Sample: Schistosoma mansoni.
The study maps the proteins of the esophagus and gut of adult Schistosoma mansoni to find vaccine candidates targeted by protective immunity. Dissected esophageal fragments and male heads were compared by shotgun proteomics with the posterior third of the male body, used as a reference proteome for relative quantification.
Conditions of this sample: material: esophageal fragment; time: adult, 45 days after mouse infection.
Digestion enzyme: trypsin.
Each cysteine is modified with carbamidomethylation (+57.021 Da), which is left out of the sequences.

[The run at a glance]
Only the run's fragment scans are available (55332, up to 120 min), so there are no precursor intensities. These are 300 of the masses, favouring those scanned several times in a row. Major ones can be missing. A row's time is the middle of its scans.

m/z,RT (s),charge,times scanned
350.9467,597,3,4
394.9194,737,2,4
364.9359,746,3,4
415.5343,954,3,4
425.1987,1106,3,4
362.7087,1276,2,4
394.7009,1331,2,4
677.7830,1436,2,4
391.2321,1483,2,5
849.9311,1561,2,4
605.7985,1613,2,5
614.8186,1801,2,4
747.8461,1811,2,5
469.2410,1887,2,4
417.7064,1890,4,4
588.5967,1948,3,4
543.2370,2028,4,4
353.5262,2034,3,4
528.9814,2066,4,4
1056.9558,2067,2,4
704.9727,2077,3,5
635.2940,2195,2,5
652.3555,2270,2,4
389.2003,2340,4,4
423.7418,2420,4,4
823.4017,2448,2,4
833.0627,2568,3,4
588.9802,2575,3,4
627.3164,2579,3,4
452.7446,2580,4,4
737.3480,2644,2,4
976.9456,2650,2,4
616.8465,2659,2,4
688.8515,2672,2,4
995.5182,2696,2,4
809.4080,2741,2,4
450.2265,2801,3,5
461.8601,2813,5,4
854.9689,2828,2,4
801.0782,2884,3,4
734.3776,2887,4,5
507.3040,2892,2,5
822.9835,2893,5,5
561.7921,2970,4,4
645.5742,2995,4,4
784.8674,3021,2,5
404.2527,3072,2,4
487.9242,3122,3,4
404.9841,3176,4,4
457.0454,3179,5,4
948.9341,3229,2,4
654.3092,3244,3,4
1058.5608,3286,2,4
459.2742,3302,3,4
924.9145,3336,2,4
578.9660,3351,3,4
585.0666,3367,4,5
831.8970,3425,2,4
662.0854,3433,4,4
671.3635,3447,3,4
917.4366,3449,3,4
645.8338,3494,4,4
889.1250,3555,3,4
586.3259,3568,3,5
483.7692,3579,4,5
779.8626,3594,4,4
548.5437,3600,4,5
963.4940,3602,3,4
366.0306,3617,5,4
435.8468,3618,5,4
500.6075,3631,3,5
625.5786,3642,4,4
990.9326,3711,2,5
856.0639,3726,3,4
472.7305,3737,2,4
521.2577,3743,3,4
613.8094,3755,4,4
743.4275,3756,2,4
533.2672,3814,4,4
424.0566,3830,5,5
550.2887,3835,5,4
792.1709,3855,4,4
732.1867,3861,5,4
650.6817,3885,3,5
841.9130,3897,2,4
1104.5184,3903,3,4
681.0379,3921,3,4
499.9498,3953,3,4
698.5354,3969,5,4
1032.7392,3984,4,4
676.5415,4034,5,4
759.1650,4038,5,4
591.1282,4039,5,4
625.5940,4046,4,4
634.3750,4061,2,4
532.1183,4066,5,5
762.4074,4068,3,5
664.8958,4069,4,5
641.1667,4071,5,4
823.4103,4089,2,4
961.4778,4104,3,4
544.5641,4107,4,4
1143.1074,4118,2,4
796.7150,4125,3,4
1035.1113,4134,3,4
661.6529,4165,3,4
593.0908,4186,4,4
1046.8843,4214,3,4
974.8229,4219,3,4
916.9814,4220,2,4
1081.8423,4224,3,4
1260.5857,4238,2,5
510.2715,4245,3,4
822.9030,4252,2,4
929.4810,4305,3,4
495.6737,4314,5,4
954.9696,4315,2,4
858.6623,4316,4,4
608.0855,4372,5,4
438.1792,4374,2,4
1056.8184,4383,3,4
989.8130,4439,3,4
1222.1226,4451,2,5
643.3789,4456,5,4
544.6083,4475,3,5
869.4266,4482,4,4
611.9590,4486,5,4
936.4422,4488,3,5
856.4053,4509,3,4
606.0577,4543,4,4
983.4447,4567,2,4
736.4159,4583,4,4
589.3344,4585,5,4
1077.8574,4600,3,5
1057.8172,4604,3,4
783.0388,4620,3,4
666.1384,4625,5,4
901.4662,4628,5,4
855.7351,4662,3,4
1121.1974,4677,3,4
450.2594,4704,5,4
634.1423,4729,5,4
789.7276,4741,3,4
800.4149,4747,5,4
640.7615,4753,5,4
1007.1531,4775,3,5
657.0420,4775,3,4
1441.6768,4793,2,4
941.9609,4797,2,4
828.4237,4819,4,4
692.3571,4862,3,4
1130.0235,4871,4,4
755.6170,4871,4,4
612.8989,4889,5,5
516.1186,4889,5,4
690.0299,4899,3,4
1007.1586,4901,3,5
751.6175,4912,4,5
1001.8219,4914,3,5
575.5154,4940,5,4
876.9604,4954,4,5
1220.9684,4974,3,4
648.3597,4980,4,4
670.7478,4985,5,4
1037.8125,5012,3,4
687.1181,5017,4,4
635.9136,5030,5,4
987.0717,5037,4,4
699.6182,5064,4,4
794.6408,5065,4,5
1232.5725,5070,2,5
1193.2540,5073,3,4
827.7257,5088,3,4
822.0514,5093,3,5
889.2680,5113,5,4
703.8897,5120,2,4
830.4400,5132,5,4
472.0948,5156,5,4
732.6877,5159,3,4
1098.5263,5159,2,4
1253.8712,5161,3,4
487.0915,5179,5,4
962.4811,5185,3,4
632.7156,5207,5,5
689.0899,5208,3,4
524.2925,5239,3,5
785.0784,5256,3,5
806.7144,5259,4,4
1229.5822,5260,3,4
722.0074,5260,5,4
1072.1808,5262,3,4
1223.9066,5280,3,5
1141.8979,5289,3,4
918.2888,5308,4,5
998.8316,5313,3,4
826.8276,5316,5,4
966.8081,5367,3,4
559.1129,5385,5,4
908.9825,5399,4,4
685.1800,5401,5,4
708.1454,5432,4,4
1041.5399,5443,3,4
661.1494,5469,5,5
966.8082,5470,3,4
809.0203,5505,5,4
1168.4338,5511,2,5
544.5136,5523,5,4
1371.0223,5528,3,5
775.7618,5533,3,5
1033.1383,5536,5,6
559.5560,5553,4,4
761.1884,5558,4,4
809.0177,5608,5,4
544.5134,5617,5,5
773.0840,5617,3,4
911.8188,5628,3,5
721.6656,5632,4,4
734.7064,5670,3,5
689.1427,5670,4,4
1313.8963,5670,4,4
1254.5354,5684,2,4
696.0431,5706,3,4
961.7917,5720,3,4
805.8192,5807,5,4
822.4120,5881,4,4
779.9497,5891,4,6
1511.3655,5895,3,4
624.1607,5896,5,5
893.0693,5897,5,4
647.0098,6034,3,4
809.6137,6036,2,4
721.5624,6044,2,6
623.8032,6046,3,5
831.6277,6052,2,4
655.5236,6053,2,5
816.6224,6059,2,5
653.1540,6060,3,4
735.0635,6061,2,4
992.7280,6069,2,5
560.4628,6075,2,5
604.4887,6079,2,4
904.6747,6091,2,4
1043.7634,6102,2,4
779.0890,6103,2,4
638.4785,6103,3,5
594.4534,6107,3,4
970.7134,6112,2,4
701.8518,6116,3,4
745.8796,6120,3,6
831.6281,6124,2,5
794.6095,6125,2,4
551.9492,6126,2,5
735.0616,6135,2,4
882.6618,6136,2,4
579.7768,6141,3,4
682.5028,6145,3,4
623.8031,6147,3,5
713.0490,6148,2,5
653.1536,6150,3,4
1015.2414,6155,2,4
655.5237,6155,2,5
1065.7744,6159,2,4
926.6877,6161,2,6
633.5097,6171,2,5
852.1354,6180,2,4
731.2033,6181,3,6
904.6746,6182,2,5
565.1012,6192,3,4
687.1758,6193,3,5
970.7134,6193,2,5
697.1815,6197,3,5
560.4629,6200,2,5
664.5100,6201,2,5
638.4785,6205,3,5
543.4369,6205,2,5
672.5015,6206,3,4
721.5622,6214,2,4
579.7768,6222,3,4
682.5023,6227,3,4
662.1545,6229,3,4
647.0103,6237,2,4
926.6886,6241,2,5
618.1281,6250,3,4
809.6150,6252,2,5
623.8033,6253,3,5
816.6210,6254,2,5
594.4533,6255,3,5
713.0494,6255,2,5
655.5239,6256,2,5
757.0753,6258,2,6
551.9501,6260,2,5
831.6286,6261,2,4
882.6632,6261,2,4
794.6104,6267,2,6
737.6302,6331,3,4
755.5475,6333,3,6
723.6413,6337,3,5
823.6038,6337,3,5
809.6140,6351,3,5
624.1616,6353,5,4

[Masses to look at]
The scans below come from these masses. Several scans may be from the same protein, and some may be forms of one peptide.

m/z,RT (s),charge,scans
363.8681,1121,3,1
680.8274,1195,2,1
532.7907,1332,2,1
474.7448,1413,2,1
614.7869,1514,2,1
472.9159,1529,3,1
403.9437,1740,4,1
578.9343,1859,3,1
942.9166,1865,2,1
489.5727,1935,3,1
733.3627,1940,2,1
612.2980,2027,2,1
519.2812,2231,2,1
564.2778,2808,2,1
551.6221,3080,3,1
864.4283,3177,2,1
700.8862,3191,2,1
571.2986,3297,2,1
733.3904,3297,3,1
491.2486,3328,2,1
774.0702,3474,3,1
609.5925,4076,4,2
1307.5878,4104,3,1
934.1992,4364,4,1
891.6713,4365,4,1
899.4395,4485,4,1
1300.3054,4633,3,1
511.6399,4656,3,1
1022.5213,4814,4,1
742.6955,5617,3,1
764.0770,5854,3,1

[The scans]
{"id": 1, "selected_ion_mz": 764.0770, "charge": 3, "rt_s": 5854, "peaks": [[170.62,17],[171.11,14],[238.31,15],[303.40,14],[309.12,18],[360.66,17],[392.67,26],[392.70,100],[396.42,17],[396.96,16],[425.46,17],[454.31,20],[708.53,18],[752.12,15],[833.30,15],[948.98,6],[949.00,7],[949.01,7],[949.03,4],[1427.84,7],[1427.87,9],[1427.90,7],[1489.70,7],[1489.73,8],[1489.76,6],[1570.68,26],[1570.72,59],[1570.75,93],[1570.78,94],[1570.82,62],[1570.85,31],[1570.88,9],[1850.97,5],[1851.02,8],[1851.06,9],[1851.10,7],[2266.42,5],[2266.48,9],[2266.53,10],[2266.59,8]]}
Identified fragments: -
Proposed peptides: unknown

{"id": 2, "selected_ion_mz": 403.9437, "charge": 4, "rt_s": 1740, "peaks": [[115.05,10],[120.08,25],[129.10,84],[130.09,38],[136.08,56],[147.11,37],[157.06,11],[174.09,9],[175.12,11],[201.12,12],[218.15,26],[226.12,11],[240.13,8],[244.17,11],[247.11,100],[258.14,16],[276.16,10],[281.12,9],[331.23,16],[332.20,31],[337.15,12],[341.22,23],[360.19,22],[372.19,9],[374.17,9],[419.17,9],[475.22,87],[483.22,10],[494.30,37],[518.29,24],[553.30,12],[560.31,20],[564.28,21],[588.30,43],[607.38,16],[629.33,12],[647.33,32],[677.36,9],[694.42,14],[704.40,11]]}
Identified fragments: 175.12 (y1 +R) | 332.20 (b3 +FIA) | 704.40 (b7) | 120.08 (immonium F)
Proposed peptides:
- FIASALTMDTEEER (about even, 60%)
Source protein: Amiloride-sensitive sodium channel,putative (A0A3Q0KTE1), if the peptide is right

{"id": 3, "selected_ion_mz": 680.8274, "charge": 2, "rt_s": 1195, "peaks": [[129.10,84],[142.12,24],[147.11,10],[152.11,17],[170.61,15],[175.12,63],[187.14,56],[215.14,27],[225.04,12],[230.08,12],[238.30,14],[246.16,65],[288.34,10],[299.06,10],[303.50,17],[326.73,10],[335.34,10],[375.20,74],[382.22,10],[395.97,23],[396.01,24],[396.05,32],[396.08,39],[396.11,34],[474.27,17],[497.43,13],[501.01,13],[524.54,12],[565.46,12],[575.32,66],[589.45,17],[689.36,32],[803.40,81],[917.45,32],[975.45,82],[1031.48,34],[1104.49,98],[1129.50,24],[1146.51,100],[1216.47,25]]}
Identified fragments: 175.12 (y1 +R) | 246.16 (y2 +A) | 375.20 (y3 +E) | 474.27 (y4 +V) | 575.32 (y5 +T) | 689.36 (y6 +N) | 803.40 (y7 +N) | 917.45 (y8 +N) | 1031.48 (y9 +N) | 1146.51 (y10 +D) | 215.14 (b2 +LT) | 1129.50 (y10-17) | 187.14 (a2) | 230.08 (int DN)
Proposed peptides:
- LTDNNNNTVEAR (almost certain, 99%)
Source protein: GRIP domain-containing protein (A0A3Q0KDD5)

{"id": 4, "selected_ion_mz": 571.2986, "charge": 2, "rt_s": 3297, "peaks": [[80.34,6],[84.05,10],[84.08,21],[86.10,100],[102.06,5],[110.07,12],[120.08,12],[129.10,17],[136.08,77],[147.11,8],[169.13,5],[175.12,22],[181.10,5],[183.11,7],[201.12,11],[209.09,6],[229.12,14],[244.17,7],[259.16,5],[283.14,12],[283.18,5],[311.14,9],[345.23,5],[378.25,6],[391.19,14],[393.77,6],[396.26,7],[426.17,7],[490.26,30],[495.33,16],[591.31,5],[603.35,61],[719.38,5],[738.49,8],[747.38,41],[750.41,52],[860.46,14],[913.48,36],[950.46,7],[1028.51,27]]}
Identified fragments: 175.12 (y1 +R) | 391.19 (y3 +SE) | 490.26 (y4 +V) | 603.35 (y5 +L) | 750.41 (y6 +F) | 913.48 (y7 +Y) | 1028.51 (y8 +D) | 229.12 (b2 +LD) | 201.12 (a2) | 283.14 (int YF-28) | 311.14 (int YF) | 426.17 (int DYF) | 84.05 (immonium E-18) | 86.10 (immonium L/I) | 102.06 (immonium E) | 120.08 (immonium F) | 136.08 (immonium Y)
Proposed peptides:
- LDYFLVSER (almost certain, 99%)
Source protein: DNA repair nuclease/redox regulator APEX1 (A0A3Q0KFT6)

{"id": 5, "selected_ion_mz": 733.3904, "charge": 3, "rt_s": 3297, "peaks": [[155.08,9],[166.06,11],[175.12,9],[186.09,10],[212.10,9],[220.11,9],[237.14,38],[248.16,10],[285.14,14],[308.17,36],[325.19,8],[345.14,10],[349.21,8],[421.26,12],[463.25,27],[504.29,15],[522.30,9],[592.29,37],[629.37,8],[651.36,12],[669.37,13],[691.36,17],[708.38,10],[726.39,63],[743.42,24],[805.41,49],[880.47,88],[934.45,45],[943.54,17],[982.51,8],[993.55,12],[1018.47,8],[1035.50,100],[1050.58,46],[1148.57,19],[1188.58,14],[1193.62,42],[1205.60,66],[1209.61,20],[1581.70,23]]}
Identified fragments: 248.16 (y2 +TK) | 349.21 (y3 +T) | 463.25 (y4 +N) | 592.29 (y5 +E) | 691.36 (y6 +V) | 805.41 (y7 +N) | 934.45 (y8 +E) | 1035.50 (y9 +T) | 1148.57 (y10 +L) | 1205.60 (y11 +G) | 237.14 (b2 +VH) | 308.17 (b3 +A) | 421.26 (b4 +I) | 522.30 (b5 +T) | 669.37 (b6 +F) | 726.39 (b7 +G) | 880.47 (b9 +PG) | 993.55 (b10 +L) | 1050.58 (b11 +G) | 1018.47 (y9-17) | 1188.58 (y11-17) | 504.29 (b5-18) | 651.36 (b6-18) | 708.38 (b7-18) | 155.08 (int GP) | 212.10 (int GPG) | 325.19 (int GPGL) | 345.14 (int TEN)
Proposed peptides:
- VHAITFGPGLGLTENVENTTK (almost certain, 99%)
Source protein: ATP-dependent (S)-NAD(P)H-hydrate dehydratase (G4LYI8)

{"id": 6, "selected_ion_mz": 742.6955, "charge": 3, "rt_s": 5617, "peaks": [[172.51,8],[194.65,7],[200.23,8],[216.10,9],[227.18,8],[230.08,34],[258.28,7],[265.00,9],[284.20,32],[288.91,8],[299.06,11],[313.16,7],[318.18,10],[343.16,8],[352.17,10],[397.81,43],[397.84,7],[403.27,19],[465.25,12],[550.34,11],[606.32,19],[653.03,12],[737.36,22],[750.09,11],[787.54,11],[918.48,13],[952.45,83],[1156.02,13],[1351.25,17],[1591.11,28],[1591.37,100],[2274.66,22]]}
Identified fragments: 606.32 (y6) | 737.36 (y7 +M) | 952.45 (y9 +SQ) | 230.08 (b2 +DN) | 343.16 (b3 +L)
Proposed peptides:
- DNLLEDSFQLVSQMSSSGLR (highly likely, 90%)
Source protein: E3 ubiquitin-protein ligase (G4VTB2)

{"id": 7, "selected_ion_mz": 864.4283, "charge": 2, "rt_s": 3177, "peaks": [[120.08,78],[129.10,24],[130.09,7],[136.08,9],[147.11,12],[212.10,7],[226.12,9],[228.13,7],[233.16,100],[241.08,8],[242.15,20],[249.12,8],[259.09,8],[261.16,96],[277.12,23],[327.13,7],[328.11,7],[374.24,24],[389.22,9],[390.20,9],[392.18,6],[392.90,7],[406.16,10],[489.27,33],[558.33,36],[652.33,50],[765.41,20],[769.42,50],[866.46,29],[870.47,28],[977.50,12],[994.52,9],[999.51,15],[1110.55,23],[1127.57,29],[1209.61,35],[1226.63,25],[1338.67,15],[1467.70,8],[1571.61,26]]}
Identified fragments: 147.11 (y1 +K) | 374.24 (y3 +LN) | 489.27 (y4 +D) | 652.33 (y5 +Y) | 765.41 (y6 +I) | 866.46 (y7 +T) | 994.52 (y8 +Q) | 1209.61 (y10 +SQ) | 1338.67 (y11 +E) | 261.16 (b2 +LF) | 390.20 (b3 +E) | 1467.70 (b12) | 129.10 (y1-18) | 130.09 (y1-17) | 977.50 (y8-17) | 233.16 (a2) | 228.13 (int LN) | 241.08 (int EE-18) | 249.12 (int FE-28) | 259.09 (int EE) | 277.12 (int FE) | 392.18 (int IYD) | 406.16 (int FEE) | 120.08 (immonium F) | 136.08 (immonium Y)
Proposed peptides:
- LFEESQQTIYDLNK (almost certain, 99%)
Source protein: GRIP domain-containing protein (A0A3Q0KDD5)

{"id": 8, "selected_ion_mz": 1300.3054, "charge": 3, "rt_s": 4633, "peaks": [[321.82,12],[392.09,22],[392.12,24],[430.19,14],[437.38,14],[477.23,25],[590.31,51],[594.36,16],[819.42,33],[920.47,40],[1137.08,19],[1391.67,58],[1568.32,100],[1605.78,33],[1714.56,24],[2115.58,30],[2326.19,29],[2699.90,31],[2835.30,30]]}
Identified fragments: 477.23 (y4) | 590.31 (y5 +L) | 819.42 (y7 +TQ) | 920.47 (y8 +T) | 1391.67 (y12) | 1605.78 (y14 +TL) | 430.19 (b4) | 594.36 (int PGLVNL)
Proposed peptides:
- SEVNPTIISDNQCNPGLVNLQTLNDELTTQLNESK (about even, 60%)
Source protein: GRIP domain-containing protein (A0A3Q0KDD5), if the peptide is right

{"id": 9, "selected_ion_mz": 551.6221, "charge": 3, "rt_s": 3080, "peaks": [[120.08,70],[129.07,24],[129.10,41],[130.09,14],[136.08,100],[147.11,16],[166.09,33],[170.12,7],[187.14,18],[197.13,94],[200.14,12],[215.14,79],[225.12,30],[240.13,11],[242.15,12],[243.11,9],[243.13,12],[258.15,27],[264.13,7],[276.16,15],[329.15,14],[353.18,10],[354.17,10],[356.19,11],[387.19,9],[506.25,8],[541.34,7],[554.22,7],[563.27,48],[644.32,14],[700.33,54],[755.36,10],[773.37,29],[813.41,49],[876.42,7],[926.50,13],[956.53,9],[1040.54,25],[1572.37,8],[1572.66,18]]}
Identified fragments: 147.11 (y1 +K) | 276.16 (y2 +E) | 506.25 (y4 +TE) | 563.27 (y5 +G) | 700.33 (y6 +H) | 813.41 (y7 +L) | 926.50 (y8 +I) | 1040.54 (y9 +N) | 243.13 (b2 +EI) | 129.10 (y1-18) | 130.09 (y1-17) | 258.15 (y2-18) | 387.19 (y3-18) | 225.12 (b2-18) | 354.17 (b3-18) | 215.14 (a2) | 242.15 (int LQ) | 243.11 (int QN) | 356.19 (int LQN)
Proposed peptides:
- EIELQNILHGTEEK (almost certain, 99%)
Source protein: GRIP domain-containing protein (A0A3Q0KDD5)

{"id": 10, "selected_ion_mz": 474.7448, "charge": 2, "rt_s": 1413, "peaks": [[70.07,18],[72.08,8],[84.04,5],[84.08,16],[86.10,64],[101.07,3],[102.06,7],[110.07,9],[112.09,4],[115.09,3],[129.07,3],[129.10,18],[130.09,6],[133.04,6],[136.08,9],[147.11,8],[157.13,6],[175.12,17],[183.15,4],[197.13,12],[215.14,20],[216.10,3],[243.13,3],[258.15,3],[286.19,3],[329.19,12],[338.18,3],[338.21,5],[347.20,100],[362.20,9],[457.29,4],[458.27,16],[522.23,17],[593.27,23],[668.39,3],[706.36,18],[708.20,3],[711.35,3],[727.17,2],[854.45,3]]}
Identified fragments: 147.11 (y1 +K) | 362.20 (y3 +SQ) | 522.23 (y4 +C) | 593.27 (y5 +A) | 706.36 (y6 +L) | 243.13 (b2 +EI) | 129.10 (y1-18) | 130.09 (y1-17) | 258.15 (y2-17) | 338.21 (b3-18) | 102.06 (a1) | 215.14 (a2) | 84.04 (immonium E-18) | 84.08 (immonium K-17) | 86.10 (immonium L/I) | 101.07 (immonium Q) | 133.04 (immonium C(cam))
Proposed peptides:
- EILACSQK (almost certain, 99%)
Source protein: Protein FAM136A (G4LVF8)

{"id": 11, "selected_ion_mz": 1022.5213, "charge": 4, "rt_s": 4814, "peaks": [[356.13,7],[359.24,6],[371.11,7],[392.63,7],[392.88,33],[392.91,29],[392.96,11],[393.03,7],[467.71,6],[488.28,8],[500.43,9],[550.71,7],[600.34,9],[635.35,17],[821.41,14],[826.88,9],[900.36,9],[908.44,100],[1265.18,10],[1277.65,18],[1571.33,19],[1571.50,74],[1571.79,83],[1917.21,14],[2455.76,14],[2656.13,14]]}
Identified fragments: 359.24 (y3 +ALR) | 488.28 (y4 +E) | 635.35 (y5 +F) | 821.41 (y7 +AD) | 908.44 (y8 +S) | 1277.65 (y11 +QQL)
Proposed peptides:
- YPTSVPIRDYEALQLHNTDLQNQLQQLSADFEALR (about even, 60%)
Source protein: GRIP domain-containing protein (A0A3Q0KDD5), if the peptide is right

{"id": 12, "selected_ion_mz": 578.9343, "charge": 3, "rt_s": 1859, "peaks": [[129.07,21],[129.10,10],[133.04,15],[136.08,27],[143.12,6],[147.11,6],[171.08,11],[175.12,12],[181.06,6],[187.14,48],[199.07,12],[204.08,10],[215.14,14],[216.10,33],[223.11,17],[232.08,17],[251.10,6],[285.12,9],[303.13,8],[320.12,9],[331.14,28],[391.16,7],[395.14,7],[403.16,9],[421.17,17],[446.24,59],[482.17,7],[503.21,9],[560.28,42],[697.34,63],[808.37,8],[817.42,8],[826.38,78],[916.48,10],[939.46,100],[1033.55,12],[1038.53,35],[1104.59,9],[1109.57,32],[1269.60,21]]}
Identified fragments: 175.12 (y1 +R) | 446.24 (y4 +PSS) | 560.28 (y5 +N) | 697.34 (y6 +H) | 826.38 (y7 +E) | 939.46 (y8 +I) | 1038.53 (y9 +V) | 1109.57 (y10 +A) | 1269.60 (y11 +C) | 216.10 (b2 +TN) | 303.13 (b3 +S) | 808.37 (y7-18) | 199.07 (b2-17) | 285.12 (b3-18) | 204.08 (int CA-28) | 223.11 (int SY-28) | 232.08 (int CA) | 251.10 (int SY) | 331.14 (int CAV) | 395.14 (int YCA) | 482.17 (int SYCA) | 133.04 (immonium C(cam)) | 136.08 (immonium Y)
Proposed peptides:
- TNSYCAVIEHNPSSR (almost certain, 99%)
Source protein: Putative leucine-rich transmembrane proteins (A0A3Q0KPC2)

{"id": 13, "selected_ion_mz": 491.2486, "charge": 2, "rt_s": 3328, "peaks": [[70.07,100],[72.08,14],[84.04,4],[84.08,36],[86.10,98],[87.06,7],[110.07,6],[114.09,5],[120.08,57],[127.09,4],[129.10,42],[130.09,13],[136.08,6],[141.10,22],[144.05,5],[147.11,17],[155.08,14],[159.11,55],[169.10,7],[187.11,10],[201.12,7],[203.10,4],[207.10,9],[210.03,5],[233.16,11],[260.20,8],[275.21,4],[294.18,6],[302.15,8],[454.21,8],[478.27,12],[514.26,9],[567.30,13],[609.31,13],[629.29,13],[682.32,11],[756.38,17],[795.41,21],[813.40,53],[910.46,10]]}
Identified fragments: 147.11 (y1 +K) | 260.20 (y2 +L) | 478.27 (y4 +SM) | 609.31 (y5 +M) | 756.38 (y6 +F) | 813.40 (y7 +G) | 910.46 (y8 +P) | 169.10 (b2 +AP) | 129.10 (y1-18) | 130.09 (y1-17) | 141.10 (a2) | 127.09 (int PG-28) | 155.08 (int PG) | 302.15 (int PGF) | 70.07 (immonium P) | 84.08 (immonium K-17) | 86.10 (immonium L/I) | 120.08 (immonium F)
Proposed peptides:
- APGFMSMLK (almost certain, 99%)
Source protein: T-complex protein 1 subunit theta (G4VPS5)

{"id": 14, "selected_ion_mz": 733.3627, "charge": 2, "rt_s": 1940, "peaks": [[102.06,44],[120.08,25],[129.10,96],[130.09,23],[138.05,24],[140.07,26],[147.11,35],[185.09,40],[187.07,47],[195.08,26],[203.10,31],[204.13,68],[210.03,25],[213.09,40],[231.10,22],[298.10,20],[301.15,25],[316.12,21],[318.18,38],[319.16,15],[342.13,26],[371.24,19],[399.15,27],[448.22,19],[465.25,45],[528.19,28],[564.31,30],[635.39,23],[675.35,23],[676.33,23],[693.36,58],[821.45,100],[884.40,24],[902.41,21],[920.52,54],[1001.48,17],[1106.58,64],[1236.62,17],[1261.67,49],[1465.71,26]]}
Identified fragments: 147.11 (y1 +K) | 204.13 (y2 +G) | 318.18 (y3 +N) | 465.25 (y4 +F) | 564.31 (y5 +V) | 693.36 (y6 +E) | 821.45 (y7 +K) | 920.52 (y8 +V) | 1106.58 (y10 +GE) | 231.10 (b2 +ET) | 902.41 (b8) | 1001.48 (b9 +V) | 129.10 (y1-18) | 130.09 (y1-17) | 301.15 (y3-17) | 448.22 (y4-17) | 675.35 (y6-18) | 676.33 (y6-17) | 213.09 (b2-18) | 342.13 (b3-18) | 399.15 (b4-18) | 528.19 (b5-18) | 884.40 (b8-18) | 102.06 (a1) | 203.10 (a2) | 1465.71 (parent) | 187.07 (int EG) | 298.10 (int EGE-18) | 316.12 (int EGE) | 120.08 (immonium F)
Proposed peptides:
- ETEGEVKEVFNGK (almost certain, 99%)
Source protein: T-complex protein 1 subunit theta (G4VPS5)

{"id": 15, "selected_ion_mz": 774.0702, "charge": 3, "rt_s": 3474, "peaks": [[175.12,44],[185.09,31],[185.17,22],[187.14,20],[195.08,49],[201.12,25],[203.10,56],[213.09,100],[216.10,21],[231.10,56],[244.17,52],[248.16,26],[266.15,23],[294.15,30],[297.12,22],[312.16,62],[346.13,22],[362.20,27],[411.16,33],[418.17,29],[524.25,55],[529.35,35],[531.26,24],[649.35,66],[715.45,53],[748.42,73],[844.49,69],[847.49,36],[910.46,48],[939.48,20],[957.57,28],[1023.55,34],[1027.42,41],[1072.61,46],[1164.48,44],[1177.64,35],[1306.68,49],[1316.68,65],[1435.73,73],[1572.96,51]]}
Identified fragments: 248.16 (y2 +TK) | 362.20 (y3 +N) | 649.35 (y6 +SSL) | 748.42 (y7 +V) | 847.49 (y8 +V) | 1177.64 (y11 +SDK) | 1306.68 (y12 +E) | 1435.73 (y13 +E) | 939.48 (y17^2+) | 231.10 (b2 +ET) | 957.57 (y9-18) | 213.09 (b2-18) | 312.16 (b3-18) | 203.10 (a2) | 201.12 (int TV) | 216.10 (int NT) | 346.13 (int EES)
Proposed peptides:
- ETVLNNTLEESDKVVSSLNTK (almost certain, 99%)
Source protein: GRIP domain-containing protein (A0A3Q0KDD5)

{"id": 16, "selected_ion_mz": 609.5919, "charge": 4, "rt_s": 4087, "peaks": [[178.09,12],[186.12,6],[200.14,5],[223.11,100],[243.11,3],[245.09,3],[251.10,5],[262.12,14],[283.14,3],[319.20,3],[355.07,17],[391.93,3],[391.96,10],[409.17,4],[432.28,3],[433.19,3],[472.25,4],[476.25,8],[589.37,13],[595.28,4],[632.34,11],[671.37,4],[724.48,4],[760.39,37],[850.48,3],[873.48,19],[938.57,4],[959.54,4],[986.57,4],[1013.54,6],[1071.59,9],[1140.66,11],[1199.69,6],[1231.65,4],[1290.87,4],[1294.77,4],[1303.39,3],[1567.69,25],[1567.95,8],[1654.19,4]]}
Identified fragments: 476.25 (y4) | 632.34 (y6 +GV) | 760.39 (y8 +GA) | 873.48 (y9 +L) | 986.57 (y10 +I) | 251.10 (b2 +SY) | 223.11 (a2) | 243.11 (int NQ) | 262.12 (int FN)
Proposed peptides:
- SYFNVDNIRVLKILGAGVNQSK (highly likely, 90%)
Source protein: T-complex protein 1 subunit theta (G4VPS5)

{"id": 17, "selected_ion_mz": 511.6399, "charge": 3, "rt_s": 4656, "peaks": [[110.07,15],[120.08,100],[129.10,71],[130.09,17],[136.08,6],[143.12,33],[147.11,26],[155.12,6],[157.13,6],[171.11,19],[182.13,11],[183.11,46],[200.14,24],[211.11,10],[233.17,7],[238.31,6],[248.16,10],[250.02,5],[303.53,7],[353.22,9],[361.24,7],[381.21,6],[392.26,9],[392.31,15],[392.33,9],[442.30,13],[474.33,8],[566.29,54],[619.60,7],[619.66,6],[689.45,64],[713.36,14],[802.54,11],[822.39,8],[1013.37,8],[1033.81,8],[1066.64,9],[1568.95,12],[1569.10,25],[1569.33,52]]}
Identified fragments: 147.11 (y1 +K) | 248.16 (y2 +T) | 361.24 (y3 +I) | 474.33 (y4 +L) | 689.45 (y6 +SK) | 802.54 (y7 +L) | 129.10 (y1-18) | 130.09 (y1-17) | 211.11 (b2-17) | 381.21 (b4-17) | 566.29 (b6-18) | 713.36 (b7-18) | 200.14 (a2) | 143.12 (int GL-28) | 171.11 (int GL) | 442.30 (int LSKL) | 120.08 (immonium F)
Proposed peptides:
- QVGLADFLSKLITK (highly likely, 90%)
Source protein: T-complex protein 1 subunit theta (G4VPS5)

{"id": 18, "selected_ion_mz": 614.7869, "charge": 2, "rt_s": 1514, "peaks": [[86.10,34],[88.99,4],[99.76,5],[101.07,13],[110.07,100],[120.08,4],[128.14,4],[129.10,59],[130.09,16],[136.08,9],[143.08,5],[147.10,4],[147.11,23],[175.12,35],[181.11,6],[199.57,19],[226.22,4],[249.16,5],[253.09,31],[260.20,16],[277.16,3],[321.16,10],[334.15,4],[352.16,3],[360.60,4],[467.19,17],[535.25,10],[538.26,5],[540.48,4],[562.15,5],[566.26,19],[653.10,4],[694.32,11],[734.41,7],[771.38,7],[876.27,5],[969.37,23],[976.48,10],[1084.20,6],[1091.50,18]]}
Identified fragments: 147.11 (y1 +K) | 260.20 (y2 +I) | 535.25 (y4 +CD) | 976.48 (y8) | 1091.50 (y9 +D) | 253.09 (b2 +HD) | 352.16 (b3 +V) | 467.19 (b4 +D) | 566.26 (b5 +V) | 694.32 (b6 +Q) | 969.37 (b8 +CD) | 129.10 (y1-18) | 130.09 (y1-17) | 334.15 (b3-18) | 538.26 (a5) | 86.10 (immonium L/I) | 101.07 (immonium Q) | 110.07 (immonium H)
Proposed peptides:
- HDVDVQCDIK (almost certain, 99%)
Source protein: GRIP domain-containing protein (A0A3Q0KDD5)

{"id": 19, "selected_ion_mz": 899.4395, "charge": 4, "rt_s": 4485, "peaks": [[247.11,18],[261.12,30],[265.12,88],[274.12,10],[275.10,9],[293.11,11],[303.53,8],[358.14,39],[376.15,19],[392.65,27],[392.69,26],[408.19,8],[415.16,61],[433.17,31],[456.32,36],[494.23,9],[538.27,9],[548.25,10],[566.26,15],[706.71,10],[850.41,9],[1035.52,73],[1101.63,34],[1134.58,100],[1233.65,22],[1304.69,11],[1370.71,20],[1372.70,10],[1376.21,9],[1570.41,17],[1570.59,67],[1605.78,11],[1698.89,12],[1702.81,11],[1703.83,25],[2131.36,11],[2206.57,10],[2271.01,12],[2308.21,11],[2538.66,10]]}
Identified fragments: 456.32 (y4) | 1035.52 (y10) | 1134.58 (y11 +V) | 1233.65 (y12 +V) | 1370.71 (y13 +H) | 293.11 (b2 +EY) | 275.10 (b2-18) | 376.15 (b3-18) | 433.17 (b4-18) | 265.12 (a2) | 261.12 (int PY) | 408.19 (int PYF) | 566.26 (int PYFSA)
Proposed peptides:
- EYTGAPYFSAISALHCGADLVHVVCSASSSPVIK selected as M+1 (about even, 60%)
Source protein: ATP-dependent (S)-NAD(P)H-hydrate dehydratase (G4LYI8), if the peptide is right

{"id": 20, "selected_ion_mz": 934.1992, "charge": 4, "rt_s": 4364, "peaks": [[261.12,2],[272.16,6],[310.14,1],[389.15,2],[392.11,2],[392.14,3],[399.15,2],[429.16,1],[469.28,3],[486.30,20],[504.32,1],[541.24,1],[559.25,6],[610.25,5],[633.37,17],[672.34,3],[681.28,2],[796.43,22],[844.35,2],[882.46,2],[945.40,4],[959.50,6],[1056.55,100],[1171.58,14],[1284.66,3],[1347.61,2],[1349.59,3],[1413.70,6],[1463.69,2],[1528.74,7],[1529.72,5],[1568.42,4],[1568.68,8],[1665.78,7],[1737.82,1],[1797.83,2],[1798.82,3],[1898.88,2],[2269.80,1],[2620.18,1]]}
Identified fragments: 486.30 (y4) | 633.37 (y5 +F) | 796.43 (y6 +Y) | 959.50 (y7 +Y) | 1056.55 (y8 +P) | 1171.58 (y9 +D) | 1284.66 (y10 +L) | 1413.70 (y11 +E) | 1528.74 (y12 +D) | 1665.78 (y13 +H) | 272.16 (b3 +VAT) | 469.28 (y4-17) | 261.12 (int PY) | 429.16 (int PESD)
Proposed peptides:
- VATPESDIDRFPYELTYAHDELDPYYFPTLR (highly likely, 90%)
Source protein: Secreted protein (A0A3Q0KV36)

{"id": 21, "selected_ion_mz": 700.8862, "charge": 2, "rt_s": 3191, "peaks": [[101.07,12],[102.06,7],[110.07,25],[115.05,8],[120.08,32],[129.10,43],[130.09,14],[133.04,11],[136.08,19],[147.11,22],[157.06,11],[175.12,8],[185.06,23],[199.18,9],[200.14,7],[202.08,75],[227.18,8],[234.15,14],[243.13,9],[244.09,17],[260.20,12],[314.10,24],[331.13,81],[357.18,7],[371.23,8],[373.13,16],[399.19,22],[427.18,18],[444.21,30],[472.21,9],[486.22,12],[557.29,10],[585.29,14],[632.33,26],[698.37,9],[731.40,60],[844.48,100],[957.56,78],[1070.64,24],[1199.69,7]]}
Identified fragments: 147.11 (y1 +K) | 260.20 (y2 +L) | 632.33 (y5 +NEE) | 731.40 (y6 +V) | 844.48 (y7 +I) | 957.56 (y8 +I) | 1070.64 (y9 +L) | 1199.69 (y10 +E) | 202.08 (b2 +SN) | 331.13 (b3 +E) | 444.21 (b4 +L) | 557.29 (b5 +I) | 129.10 (y1-18) | 130.09 (y1-17) | 371.23 (y3-18) | 185.06 (b2-17) | 314.10 (b3-17) | 427.18 (b4-17) | 199.18 (int LI-28) | 227.18 (int LI) | 243.13 (int EL) | 244.09 (int NE) | 357.18 (int NEL) | 373.13 (int NEE) | 472.21 (int VNEE) | 486.22 (int NEEL) | 102.06 (immonium E)
Proposed peptides:
- SNELIIVNEELK (almost certain, 99%)
Source protein: GRIP domain-containing protein (A0A3Q0KDD5)

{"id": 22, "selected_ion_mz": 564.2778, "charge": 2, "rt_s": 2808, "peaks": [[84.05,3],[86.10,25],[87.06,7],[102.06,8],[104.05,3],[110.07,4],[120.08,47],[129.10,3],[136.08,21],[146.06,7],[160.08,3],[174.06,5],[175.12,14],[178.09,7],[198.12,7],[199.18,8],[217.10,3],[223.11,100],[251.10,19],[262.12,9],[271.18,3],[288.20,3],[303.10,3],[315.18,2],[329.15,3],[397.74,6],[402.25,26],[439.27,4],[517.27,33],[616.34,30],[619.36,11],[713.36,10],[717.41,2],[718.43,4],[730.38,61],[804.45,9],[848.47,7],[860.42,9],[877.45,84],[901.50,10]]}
Identified fragments: 175.12 (y1 +R) | 288.20 (y2 +I) | 402.25 (y3 +N) | 517.27 (y4 +D) | 616.34 (y5 +V) | 730.38 (y6 +N) | 877.45 (y7 +F) | 251.10 (b2 +SY) | 271.18 (y2-17) | 713.36 (y6-17) | 860.42 (y7-17) | 223.11 (a2) | 262.12 (int FN) | 329.15 (int NVD) | 86.10 (immonium L/I) | 87.06 (immonium N) | 120.08 (immonium F) | 136.08 (immonium Y)
Proposed peptides:
- SYFNVDNIR (almost certain, 99%)
Source protein: T-complex protein 1 subunit theta (G4VPS5)

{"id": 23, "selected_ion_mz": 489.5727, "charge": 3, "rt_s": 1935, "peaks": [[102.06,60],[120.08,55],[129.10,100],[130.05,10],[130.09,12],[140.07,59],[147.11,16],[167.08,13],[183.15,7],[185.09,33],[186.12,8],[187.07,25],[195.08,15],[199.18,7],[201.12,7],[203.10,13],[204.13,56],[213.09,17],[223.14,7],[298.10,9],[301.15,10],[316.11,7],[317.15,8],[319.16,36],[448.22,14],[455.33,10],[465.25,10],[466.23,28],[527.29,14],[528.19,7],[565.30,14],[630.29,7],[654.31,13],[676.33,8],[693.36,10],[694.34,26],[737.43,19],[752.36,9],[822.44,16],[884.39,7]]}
Compared with scan 14, this peptide measures about 0.99 Da heavier. Recurring here: scan 14's y1 and y2. Moved by the same mass: scan 14's y3 to 319.16, y4 to 466.23, y5 to 565.30, y6 to 694.34, y7 to 822.44.
Identified fragments: 147.11 (y1 +K) | 204.13 (y2 +G) | 319.16 (y3 +N[Deamidated]) | 466.23 (y4 +F) | 565.30 (y5 +V) | 694.34 (y6 +E) | 822.44 (y7 +K) | 129.10 (y1-18) | 130.09 (y1-17) | 186.12 (y2-18) | 301.15 (y3-18) | 448.22 (y4-18) | 676.33 (y6-18) | 213.09 (b2-18) | 528.19 (b5-18) | 884.39 (b8-18) | 102.06 (a1) | 203.10 (a2) | 187.07 (int EG) | 298.10 (int EGE-18) | 316.11 (int EGE) | 120.08 (immonium F)
Proposed peptides:
- ETEGEVKEVFN[Deamidated]GK (almost certain, 99%)
Source protein: T-complex protein 1 subunit theta (G4VPS5)

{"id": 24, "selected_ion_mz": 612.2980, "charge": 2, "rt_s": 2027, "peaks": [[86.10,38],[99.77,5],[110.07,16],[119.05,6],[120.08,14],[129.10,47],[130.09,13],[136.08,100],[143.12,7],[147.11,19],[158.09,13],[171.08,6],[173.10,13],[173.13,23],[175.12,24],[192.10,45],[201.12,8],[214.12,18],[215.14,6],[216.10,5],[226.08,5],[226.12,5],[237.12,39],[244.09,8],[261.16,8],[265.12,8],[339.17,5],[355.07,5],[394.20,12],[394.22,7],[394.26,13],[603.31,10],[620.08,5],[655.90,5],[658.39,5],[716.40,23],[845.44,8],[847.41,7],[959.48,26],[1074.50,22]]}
Identified fragments: 147.11 (y1 +K) | 261.16 (y2 +N) | 603.31 (y5 +NDL) | 716.40 (y6 +L) | 845.44 (y7 +E) | 959.48 (y8 +N) | 265.12 (b2 +YT) | 129.10 (y1-18) | 130.09 (y1-17) | 237.12 (a2) | 216.10 (int TN) | 226.08 (int NE-18) | 244.09 (int NE) | 86.10 (immonium L/I) | 136.08 (immonium Y)
Proposed peptides:
- YTNELNDLNK (almost certain, 99%)
Source protein: GRIP domain-containing protein (A0A3Q0KDD5)

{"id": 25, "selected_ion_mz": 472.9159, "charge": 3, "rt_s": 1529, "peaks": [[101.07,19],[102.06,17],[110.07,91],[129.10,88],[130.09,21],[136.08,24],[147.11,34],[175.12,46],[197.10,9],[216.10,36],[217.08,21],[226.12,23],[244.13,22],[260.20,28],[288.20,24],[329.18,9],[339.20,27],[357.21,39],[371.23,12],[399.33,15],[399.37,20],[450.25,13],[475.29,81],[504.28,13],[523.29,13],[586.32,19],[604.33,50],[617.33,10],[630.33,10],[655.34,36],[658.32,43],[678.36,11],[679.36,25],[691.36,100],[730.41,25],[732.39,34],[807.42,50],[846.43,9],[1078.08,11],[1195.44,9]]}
Identified fragments: 147.11 (y1 +K) | 260.20 (y2 +L) | 475.29 (y4 +SQ) | 604.33 (y5 +E) | 691.36 (y6 +S) | 244.13 (b2 +DK) | 357.21 (b3 +L) | 655.34 (b6 +PSN) | 129.10 (y1-18) | 130.09 (y1-17) | 371.23 (y3-17) | 586.32 (y5-18) | 226.12 (b2-18) | 339.20 (b3-18) | 523.29 (b5-18) | 216.10 (int SQ) | 217.08 (int SE) | 329.18 (int SQL) | 101.07 (immonium Q) | 102.06 (immonium E)
Proposed peptides:
- DKLPSNASESQLK (almost certain, 99%)
Source protein: Protein FAM136A (G4LVF8)

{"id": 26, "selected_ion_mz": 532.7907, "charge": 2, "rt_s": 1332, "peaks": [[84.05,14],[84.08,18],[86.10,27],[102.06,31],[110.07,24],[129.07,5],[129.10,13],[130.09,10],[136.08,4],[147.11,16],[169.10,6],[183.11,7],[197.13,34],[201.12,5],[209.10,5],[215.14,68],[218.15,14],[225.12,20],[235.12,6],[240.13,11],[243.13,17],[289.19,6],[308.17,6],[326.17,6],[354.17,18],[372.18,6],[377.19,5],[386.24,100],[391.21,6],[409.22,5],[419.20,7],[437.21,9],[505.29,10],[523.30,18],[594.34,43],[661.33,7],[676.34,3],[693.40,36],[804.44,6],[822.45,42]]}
Identified fragments: 147.11 (y1 +K) | 218.15 (y2 +A) | 289.19 (y3 +A) | 386.24 (y4 +P) | 523.30 (y5 +H) | 594.34 (y6 +A) | 693.40 (y7 +V) | 822.45 (y8 +E) | 243.13 (b2 +EL) | 372.18 (b3 +E) | 129.10 (y1-18) | 130.09 (y1-17) | 201.12 (y2-17) | 804.44 (y8-18) | 225.12 (b2-18) | 354.17 (b3-18) | 661.33 (b6-18) | 102.06 (a1) | 215.14 (a2) | 169.10 (int PA) | 209.10 (int AH) | 235.12 (int HP) | 240.13 (int PAA) | 308.17 (int VAH) | 377.19 (int AHPA) | 437.21 (int EVAH) | 84.05 (immonium E-18) | 84.08 (immonium K-17) | 86.10 (immonium L/I) | 110.07 (immonium H)
Proposed peptides:
- ELEVAHPAAK (almost certain, 99%)
Source protein: T-complex protein 1 subunit theta (G4VPS5)

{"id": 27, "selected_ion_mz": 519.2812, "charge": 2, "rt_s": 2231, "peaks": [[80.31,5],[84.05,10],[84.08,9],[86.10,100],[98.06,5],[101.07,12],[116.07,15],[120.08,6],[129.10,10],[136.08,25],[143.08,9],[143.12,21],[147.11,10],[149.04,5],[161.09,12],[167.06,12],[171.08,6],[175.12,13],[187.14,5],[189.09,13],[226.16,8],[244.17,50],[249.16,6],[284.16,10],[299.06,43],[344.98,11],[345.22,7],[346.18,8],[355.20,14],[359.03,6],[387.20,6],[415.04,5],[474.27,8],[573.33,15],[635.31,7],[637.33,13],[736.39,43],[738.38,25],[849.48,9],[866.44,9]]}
Identified fragments: 147.11 (y1 +K) | 244.17 (y2 +P) | 573.33 (y5 +SIE) | 736.39 (y6 +Y) | 189.09 (b2 +ST) | 129.10 (y1-18) | 226.16 (y2-18) | 355.20 (y3-18) | 171.08 (b2-18) | 284.16 (b3-18) | 161.09 (a2) | 84.05 (immonium E-18) | 84.08 (immonium K-17) | 86.10 (immonium L/I) | 136.08 (immonium Y)
Proposed peptides:
- STIYSIEPK (almost certain, 99%)
Source protein: Putative leucine-rich transmembrane proteins (A0A3Q0KPC2)

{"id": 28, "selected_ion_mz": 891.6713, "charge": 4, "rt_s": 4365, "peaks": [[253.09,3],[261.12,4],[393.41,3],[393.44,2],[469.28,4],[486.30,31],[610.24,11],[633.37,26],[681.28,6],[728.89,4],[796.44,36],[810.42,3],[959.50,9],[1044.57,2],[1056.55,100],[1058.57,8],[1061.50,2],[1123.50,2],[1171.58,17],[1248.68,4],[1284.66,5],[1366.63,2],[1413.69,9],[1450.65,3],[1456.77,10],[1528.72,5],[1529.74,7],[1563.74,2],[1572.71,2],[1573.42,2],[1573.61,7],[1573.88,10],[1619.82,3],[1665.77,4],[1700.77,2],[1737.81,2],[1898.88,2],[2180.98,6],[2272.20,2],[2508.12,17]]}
Compared with scan 20, this peptide measures about 170.11 Da lighter. Shared peaks include scan 20's y4, y5, y6, y7, y8, y9, y10 and y12.
Identified fragments: 486.30 (y4) | 633.37 (y5 +F) | 796.44 (y6 +Y) | 959.50 (y7 +Y) | 1056.55 (y8 +P) | 1171.58 (y9 +D) | 1284.66 (y10 +L) | 1528.72 (y12 +DE) | 1061.50 (b9) | 1450.65 (b12 +PYE) | 1563.74 (b13 +L) | 1898.88 (b16 +TYA) | 2508.12 (b21) | 469.28 (y4-17) | 261.12 (int PY) | 1529.74 (y12 M+1)
Proposed peptides:
- TPESDIDRFPYELTYAHDELDPYYFPTLR (highly likely, 90%)
Source protein: Secreted protein (A0A3Q0KV36)

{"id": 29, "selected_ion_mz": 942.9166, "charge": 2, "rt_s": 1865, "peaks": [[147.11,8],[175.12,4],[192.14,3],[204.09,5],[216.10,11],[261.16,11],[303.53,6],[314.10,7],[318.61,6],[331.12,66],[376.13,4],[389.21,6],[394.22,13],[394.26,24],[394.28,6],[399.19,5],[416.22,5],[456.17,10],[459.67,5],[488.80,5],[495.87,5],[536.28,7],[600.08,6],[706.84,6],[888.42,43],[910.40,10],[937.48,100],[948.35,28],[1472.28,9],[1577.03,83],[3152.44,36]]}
Identified fragments: 261.16 (y2 +NK) | 389.21 (y3 +Q) | 536.28 (y4 +F) | 216.10 (b2 +TN) | 331.12 (b3 +D) | 314.10 (b3-17)
Proposed peptides:
- TNDITESNSDSNAFQNK (highly likely, 90%)
Source protein: GRIP domain-containing protein (A0A3Q0KDD5)

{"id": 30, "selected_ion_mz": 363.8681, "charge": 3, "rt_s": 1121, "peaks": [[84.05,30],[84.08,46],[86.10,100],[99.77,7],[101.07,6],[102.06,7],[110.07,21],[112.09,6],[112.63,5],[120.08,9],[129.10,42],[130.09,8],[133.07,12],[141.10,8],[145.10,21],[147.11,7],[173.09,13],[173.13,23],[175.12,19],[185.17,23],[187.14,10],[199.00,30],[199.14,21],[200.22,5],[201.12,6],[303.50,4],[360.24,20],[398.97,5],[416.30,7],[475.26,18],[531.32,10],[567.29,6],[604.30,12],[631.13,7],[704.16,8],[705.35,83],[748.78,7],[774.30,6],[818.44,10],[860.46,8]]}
Identified fragments: 175.12 (y1 +R) | 360.24 (y3 +GK) | 475.26 (y4 +D) | 604.30 (y5 +E) | 705.35 (y6 +T) | 818.44 (y7 +I) | 173.09 (b2 +AT) | 145.10 (a2) | 173.13 (int TV-28) | 201.12 (int TV) | 84.05 (immonium E-18) | 84.08 (immonium K-17) | 86.10 (immonium L/I) | 102.06 (immonium E) | 112.09 (immonium R-17)
Proposed peptides:
- ATVITEDGKR (almost certain, 99%)
Source protein: Protein DPCD (A0A5K4F878)

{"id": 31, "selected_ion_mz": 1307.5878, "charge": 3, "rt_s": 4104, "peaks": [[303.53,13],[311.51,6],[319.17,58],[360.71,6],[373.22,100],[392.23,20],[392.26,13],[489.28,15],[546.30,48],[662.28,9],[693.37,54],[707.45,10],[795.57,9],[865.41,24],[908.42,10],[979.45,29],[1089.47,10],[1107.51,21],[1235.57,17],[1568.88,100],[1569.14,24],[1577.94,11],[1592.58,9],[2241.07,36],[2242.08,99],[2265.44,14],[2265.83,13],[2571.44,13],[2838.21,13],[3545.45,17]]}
Identified fragments: 319.17 (y3 +SGR) | 489.28 (y5 +GI) | 546.30 (y6 +G) | 693.37 (y7 +F) | 865.41 (y9 +GD) | 979.45 (y10 +N) | 1107.51 (y11 +Q) | 1235.57 (y12 +Q) | 662.28 (b6-18)
Proposed peptides:
- DLSSNYNIGVFDQYQPTGQDNSNQQQNGDFGGISGR (about even, 60%)
Source protein: Putative leucine-rich transmembrane proteins (A0A3Q0KPC2), if the peptide is right

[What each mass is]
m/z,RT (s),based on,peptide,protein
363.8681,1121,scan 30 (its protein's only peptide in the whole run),ATVITEDGKR,Protein DPCD (A0A5K4F878) (rests on one peptide)
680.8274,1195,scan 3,LTDNNNNTVEAR,GRIP domain-containing protein (A0A3Q0KDD5)
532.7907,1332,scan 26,ELEVAHPAAK,T-complex protein 1 subunit theta (G4VPS5)
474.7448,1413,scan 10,EILACSQK,Protein FAM136A (G4LVF8)
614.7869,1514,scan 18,HDVDVQCDIK,GRIP domain-containing protein (A0A3Q0KDD5)
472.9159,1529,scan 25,DKLPSNASESQLK,Protein FAM136A (G4LVF8)
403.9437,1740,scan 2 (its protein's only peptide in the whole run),FIASALTMDTEEER (uncertain),"Amiloride-sensitive sodium channel,putative (A0A3Q0KTE1), if the peptide is right (rests on one peptide)"
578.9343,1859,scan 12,TNSYCAVIEHNPSSR,Putative leucine-rich transmembrane proteins (A0A3Q0KPC2)
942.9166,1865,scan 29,TNDITESNSDSNAFQNK,GRIP domain-containing protein (A0A3Q0KDD5)
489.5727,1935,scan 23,ETEGEVKEVFN[Deamidated]GK,T-complex protein 1 subunit theta (G4VPS5)
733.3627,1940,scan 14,ETEGEVKEVFNGK,T-complex protein 1 subunit theta (G4VPS5)
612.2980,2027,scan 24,YTNELNDLNK,GRIP domain-containing protein (A0A3Q0KDD5)
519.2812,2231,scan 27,STIYSIEPK,Putative leucine-rich transmembrane proteins (A0A3Q0KPC2)
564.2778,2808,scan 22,SYFNVDNIR,T-complex protein 1 subunit theta (G4VPS5)
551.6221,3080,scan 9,EIELQNILHGTEEK,GRIP domain-containing protein (A0A3Q0KDD5)
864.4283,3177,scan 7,LFEESQQTIYDLNK,GRIP domain-containing protein (A0A3Q0KDD5)
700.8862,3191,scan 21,SNELIIVNEELK,GRIP domain-containing protein (A0A3Q0KDD5)
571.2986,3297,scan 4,LDYFLVSER,DNA repair nuclease/redox regulator APEX1 (A0A3Q0KFT6)
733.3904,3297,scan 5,VHAITFGPGLGLTENVENTTK,ATP-dependent (S)-NAD(P)H-hydrate dehydratase (G4LYI8)
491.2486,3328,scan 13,APGFMSMLK,T-complex protein 1 subunit theta (G4VPS5)
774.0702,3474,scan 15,ETVLNNTLEESDKVVSSLNTK,GRIP domain-containing protein (A0A3Q0KDD5)
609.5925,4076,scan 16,SYFNVDNIRVLKILGAGVNQSK,T-complex protein 1 subunit theta (G4VPS5)
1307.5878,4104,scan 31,DLSSNYNIGVFDQYQPTGQDNSNQQQNGDFGGISGR (uncertain),"Putative leucine-rich transmembrane proteins (A0A3Q0KPC2), if the peptide is right"
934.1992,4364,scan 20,VATPESDIDRFPYELTYAHDELDPYYFPTLR,Secreted protein (A0A3Q0KV36)
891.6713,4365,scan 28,TPESDIDRFPYELTYAHDELDPYYFPTLR,Secreted protein (A0A3Q0KV36)
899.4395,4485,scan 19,EYTGAPYFSAISALHCGADLVHVVCSASSSPVIK selected as M+1 (uncertain),"ATP-dependent (S)-NAD(P)H-hydrate dehydratase (G4LYI8), if the peptide is right"
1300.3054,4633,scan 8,SEVNPTIISDNQCNPGLVNLQTLNDELTTQLNESK (uncertain),"GRIP domain-containing protein (A0A3Q0KDD5), if the peptide is right"
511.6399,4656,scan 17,QVGLADFLSKLITK,T-complex protein 1 subunit theta (G4VPS5)
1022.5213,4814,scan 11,YPTSVPIRDYEALQLHNTDLQNQLQQLSADFEALR (uncertain),"GRIP domain-containing protein (A0A3Q0KDD5), if the peptide is right"
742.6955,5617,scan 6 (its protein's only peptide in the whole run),DNLLEDSFQLVSQMSSSGLR,E3 ubiquitin-protein ligase (G4VTB2) (rests on one peptide)
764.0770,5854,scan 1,unassigned,-

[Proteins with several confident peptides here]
- Scans 3, 7, 9, 15, 18, 21, 24 and 29: 8 peptides of GRIP domain-containing protein (A0A3Q0KDD5). These scans cover residues 70-86, 639-650, 1097-1110, 1130-1150, 1176-1185, 1253-1266, 1414-1425 and 1447-1456 of its 1683 residues. Scans 8 and 11 may belong here too.
- Scans 10 and 25: 2 peptides of Protein FAM136A (G4LVF8). These scans cover residues 102-114 and 119-126 of its 159 residues.
- Scans 12 and 27: 2 peptides of Putative leucine-rich transmembrane proteins (A0A3Q0KPC2). These scans cover residues 95-103 and 385-399 of its 438 residues. Scan 31 may belong here too.
- Scans 13, 14, 16, 17, 22, 23 and 26: 6 peptides of T-complex protein 1 subunit theta (G4VPS5). These scans cover residues 8-16, 75-84, 172-185, 195-216 and 226-238 of its 545 residues.
- Scans 20 and 28: 2 peptides of Secreted protein (A0A3Q0KV36). These scans cover residues 24-54 of its 74 residues.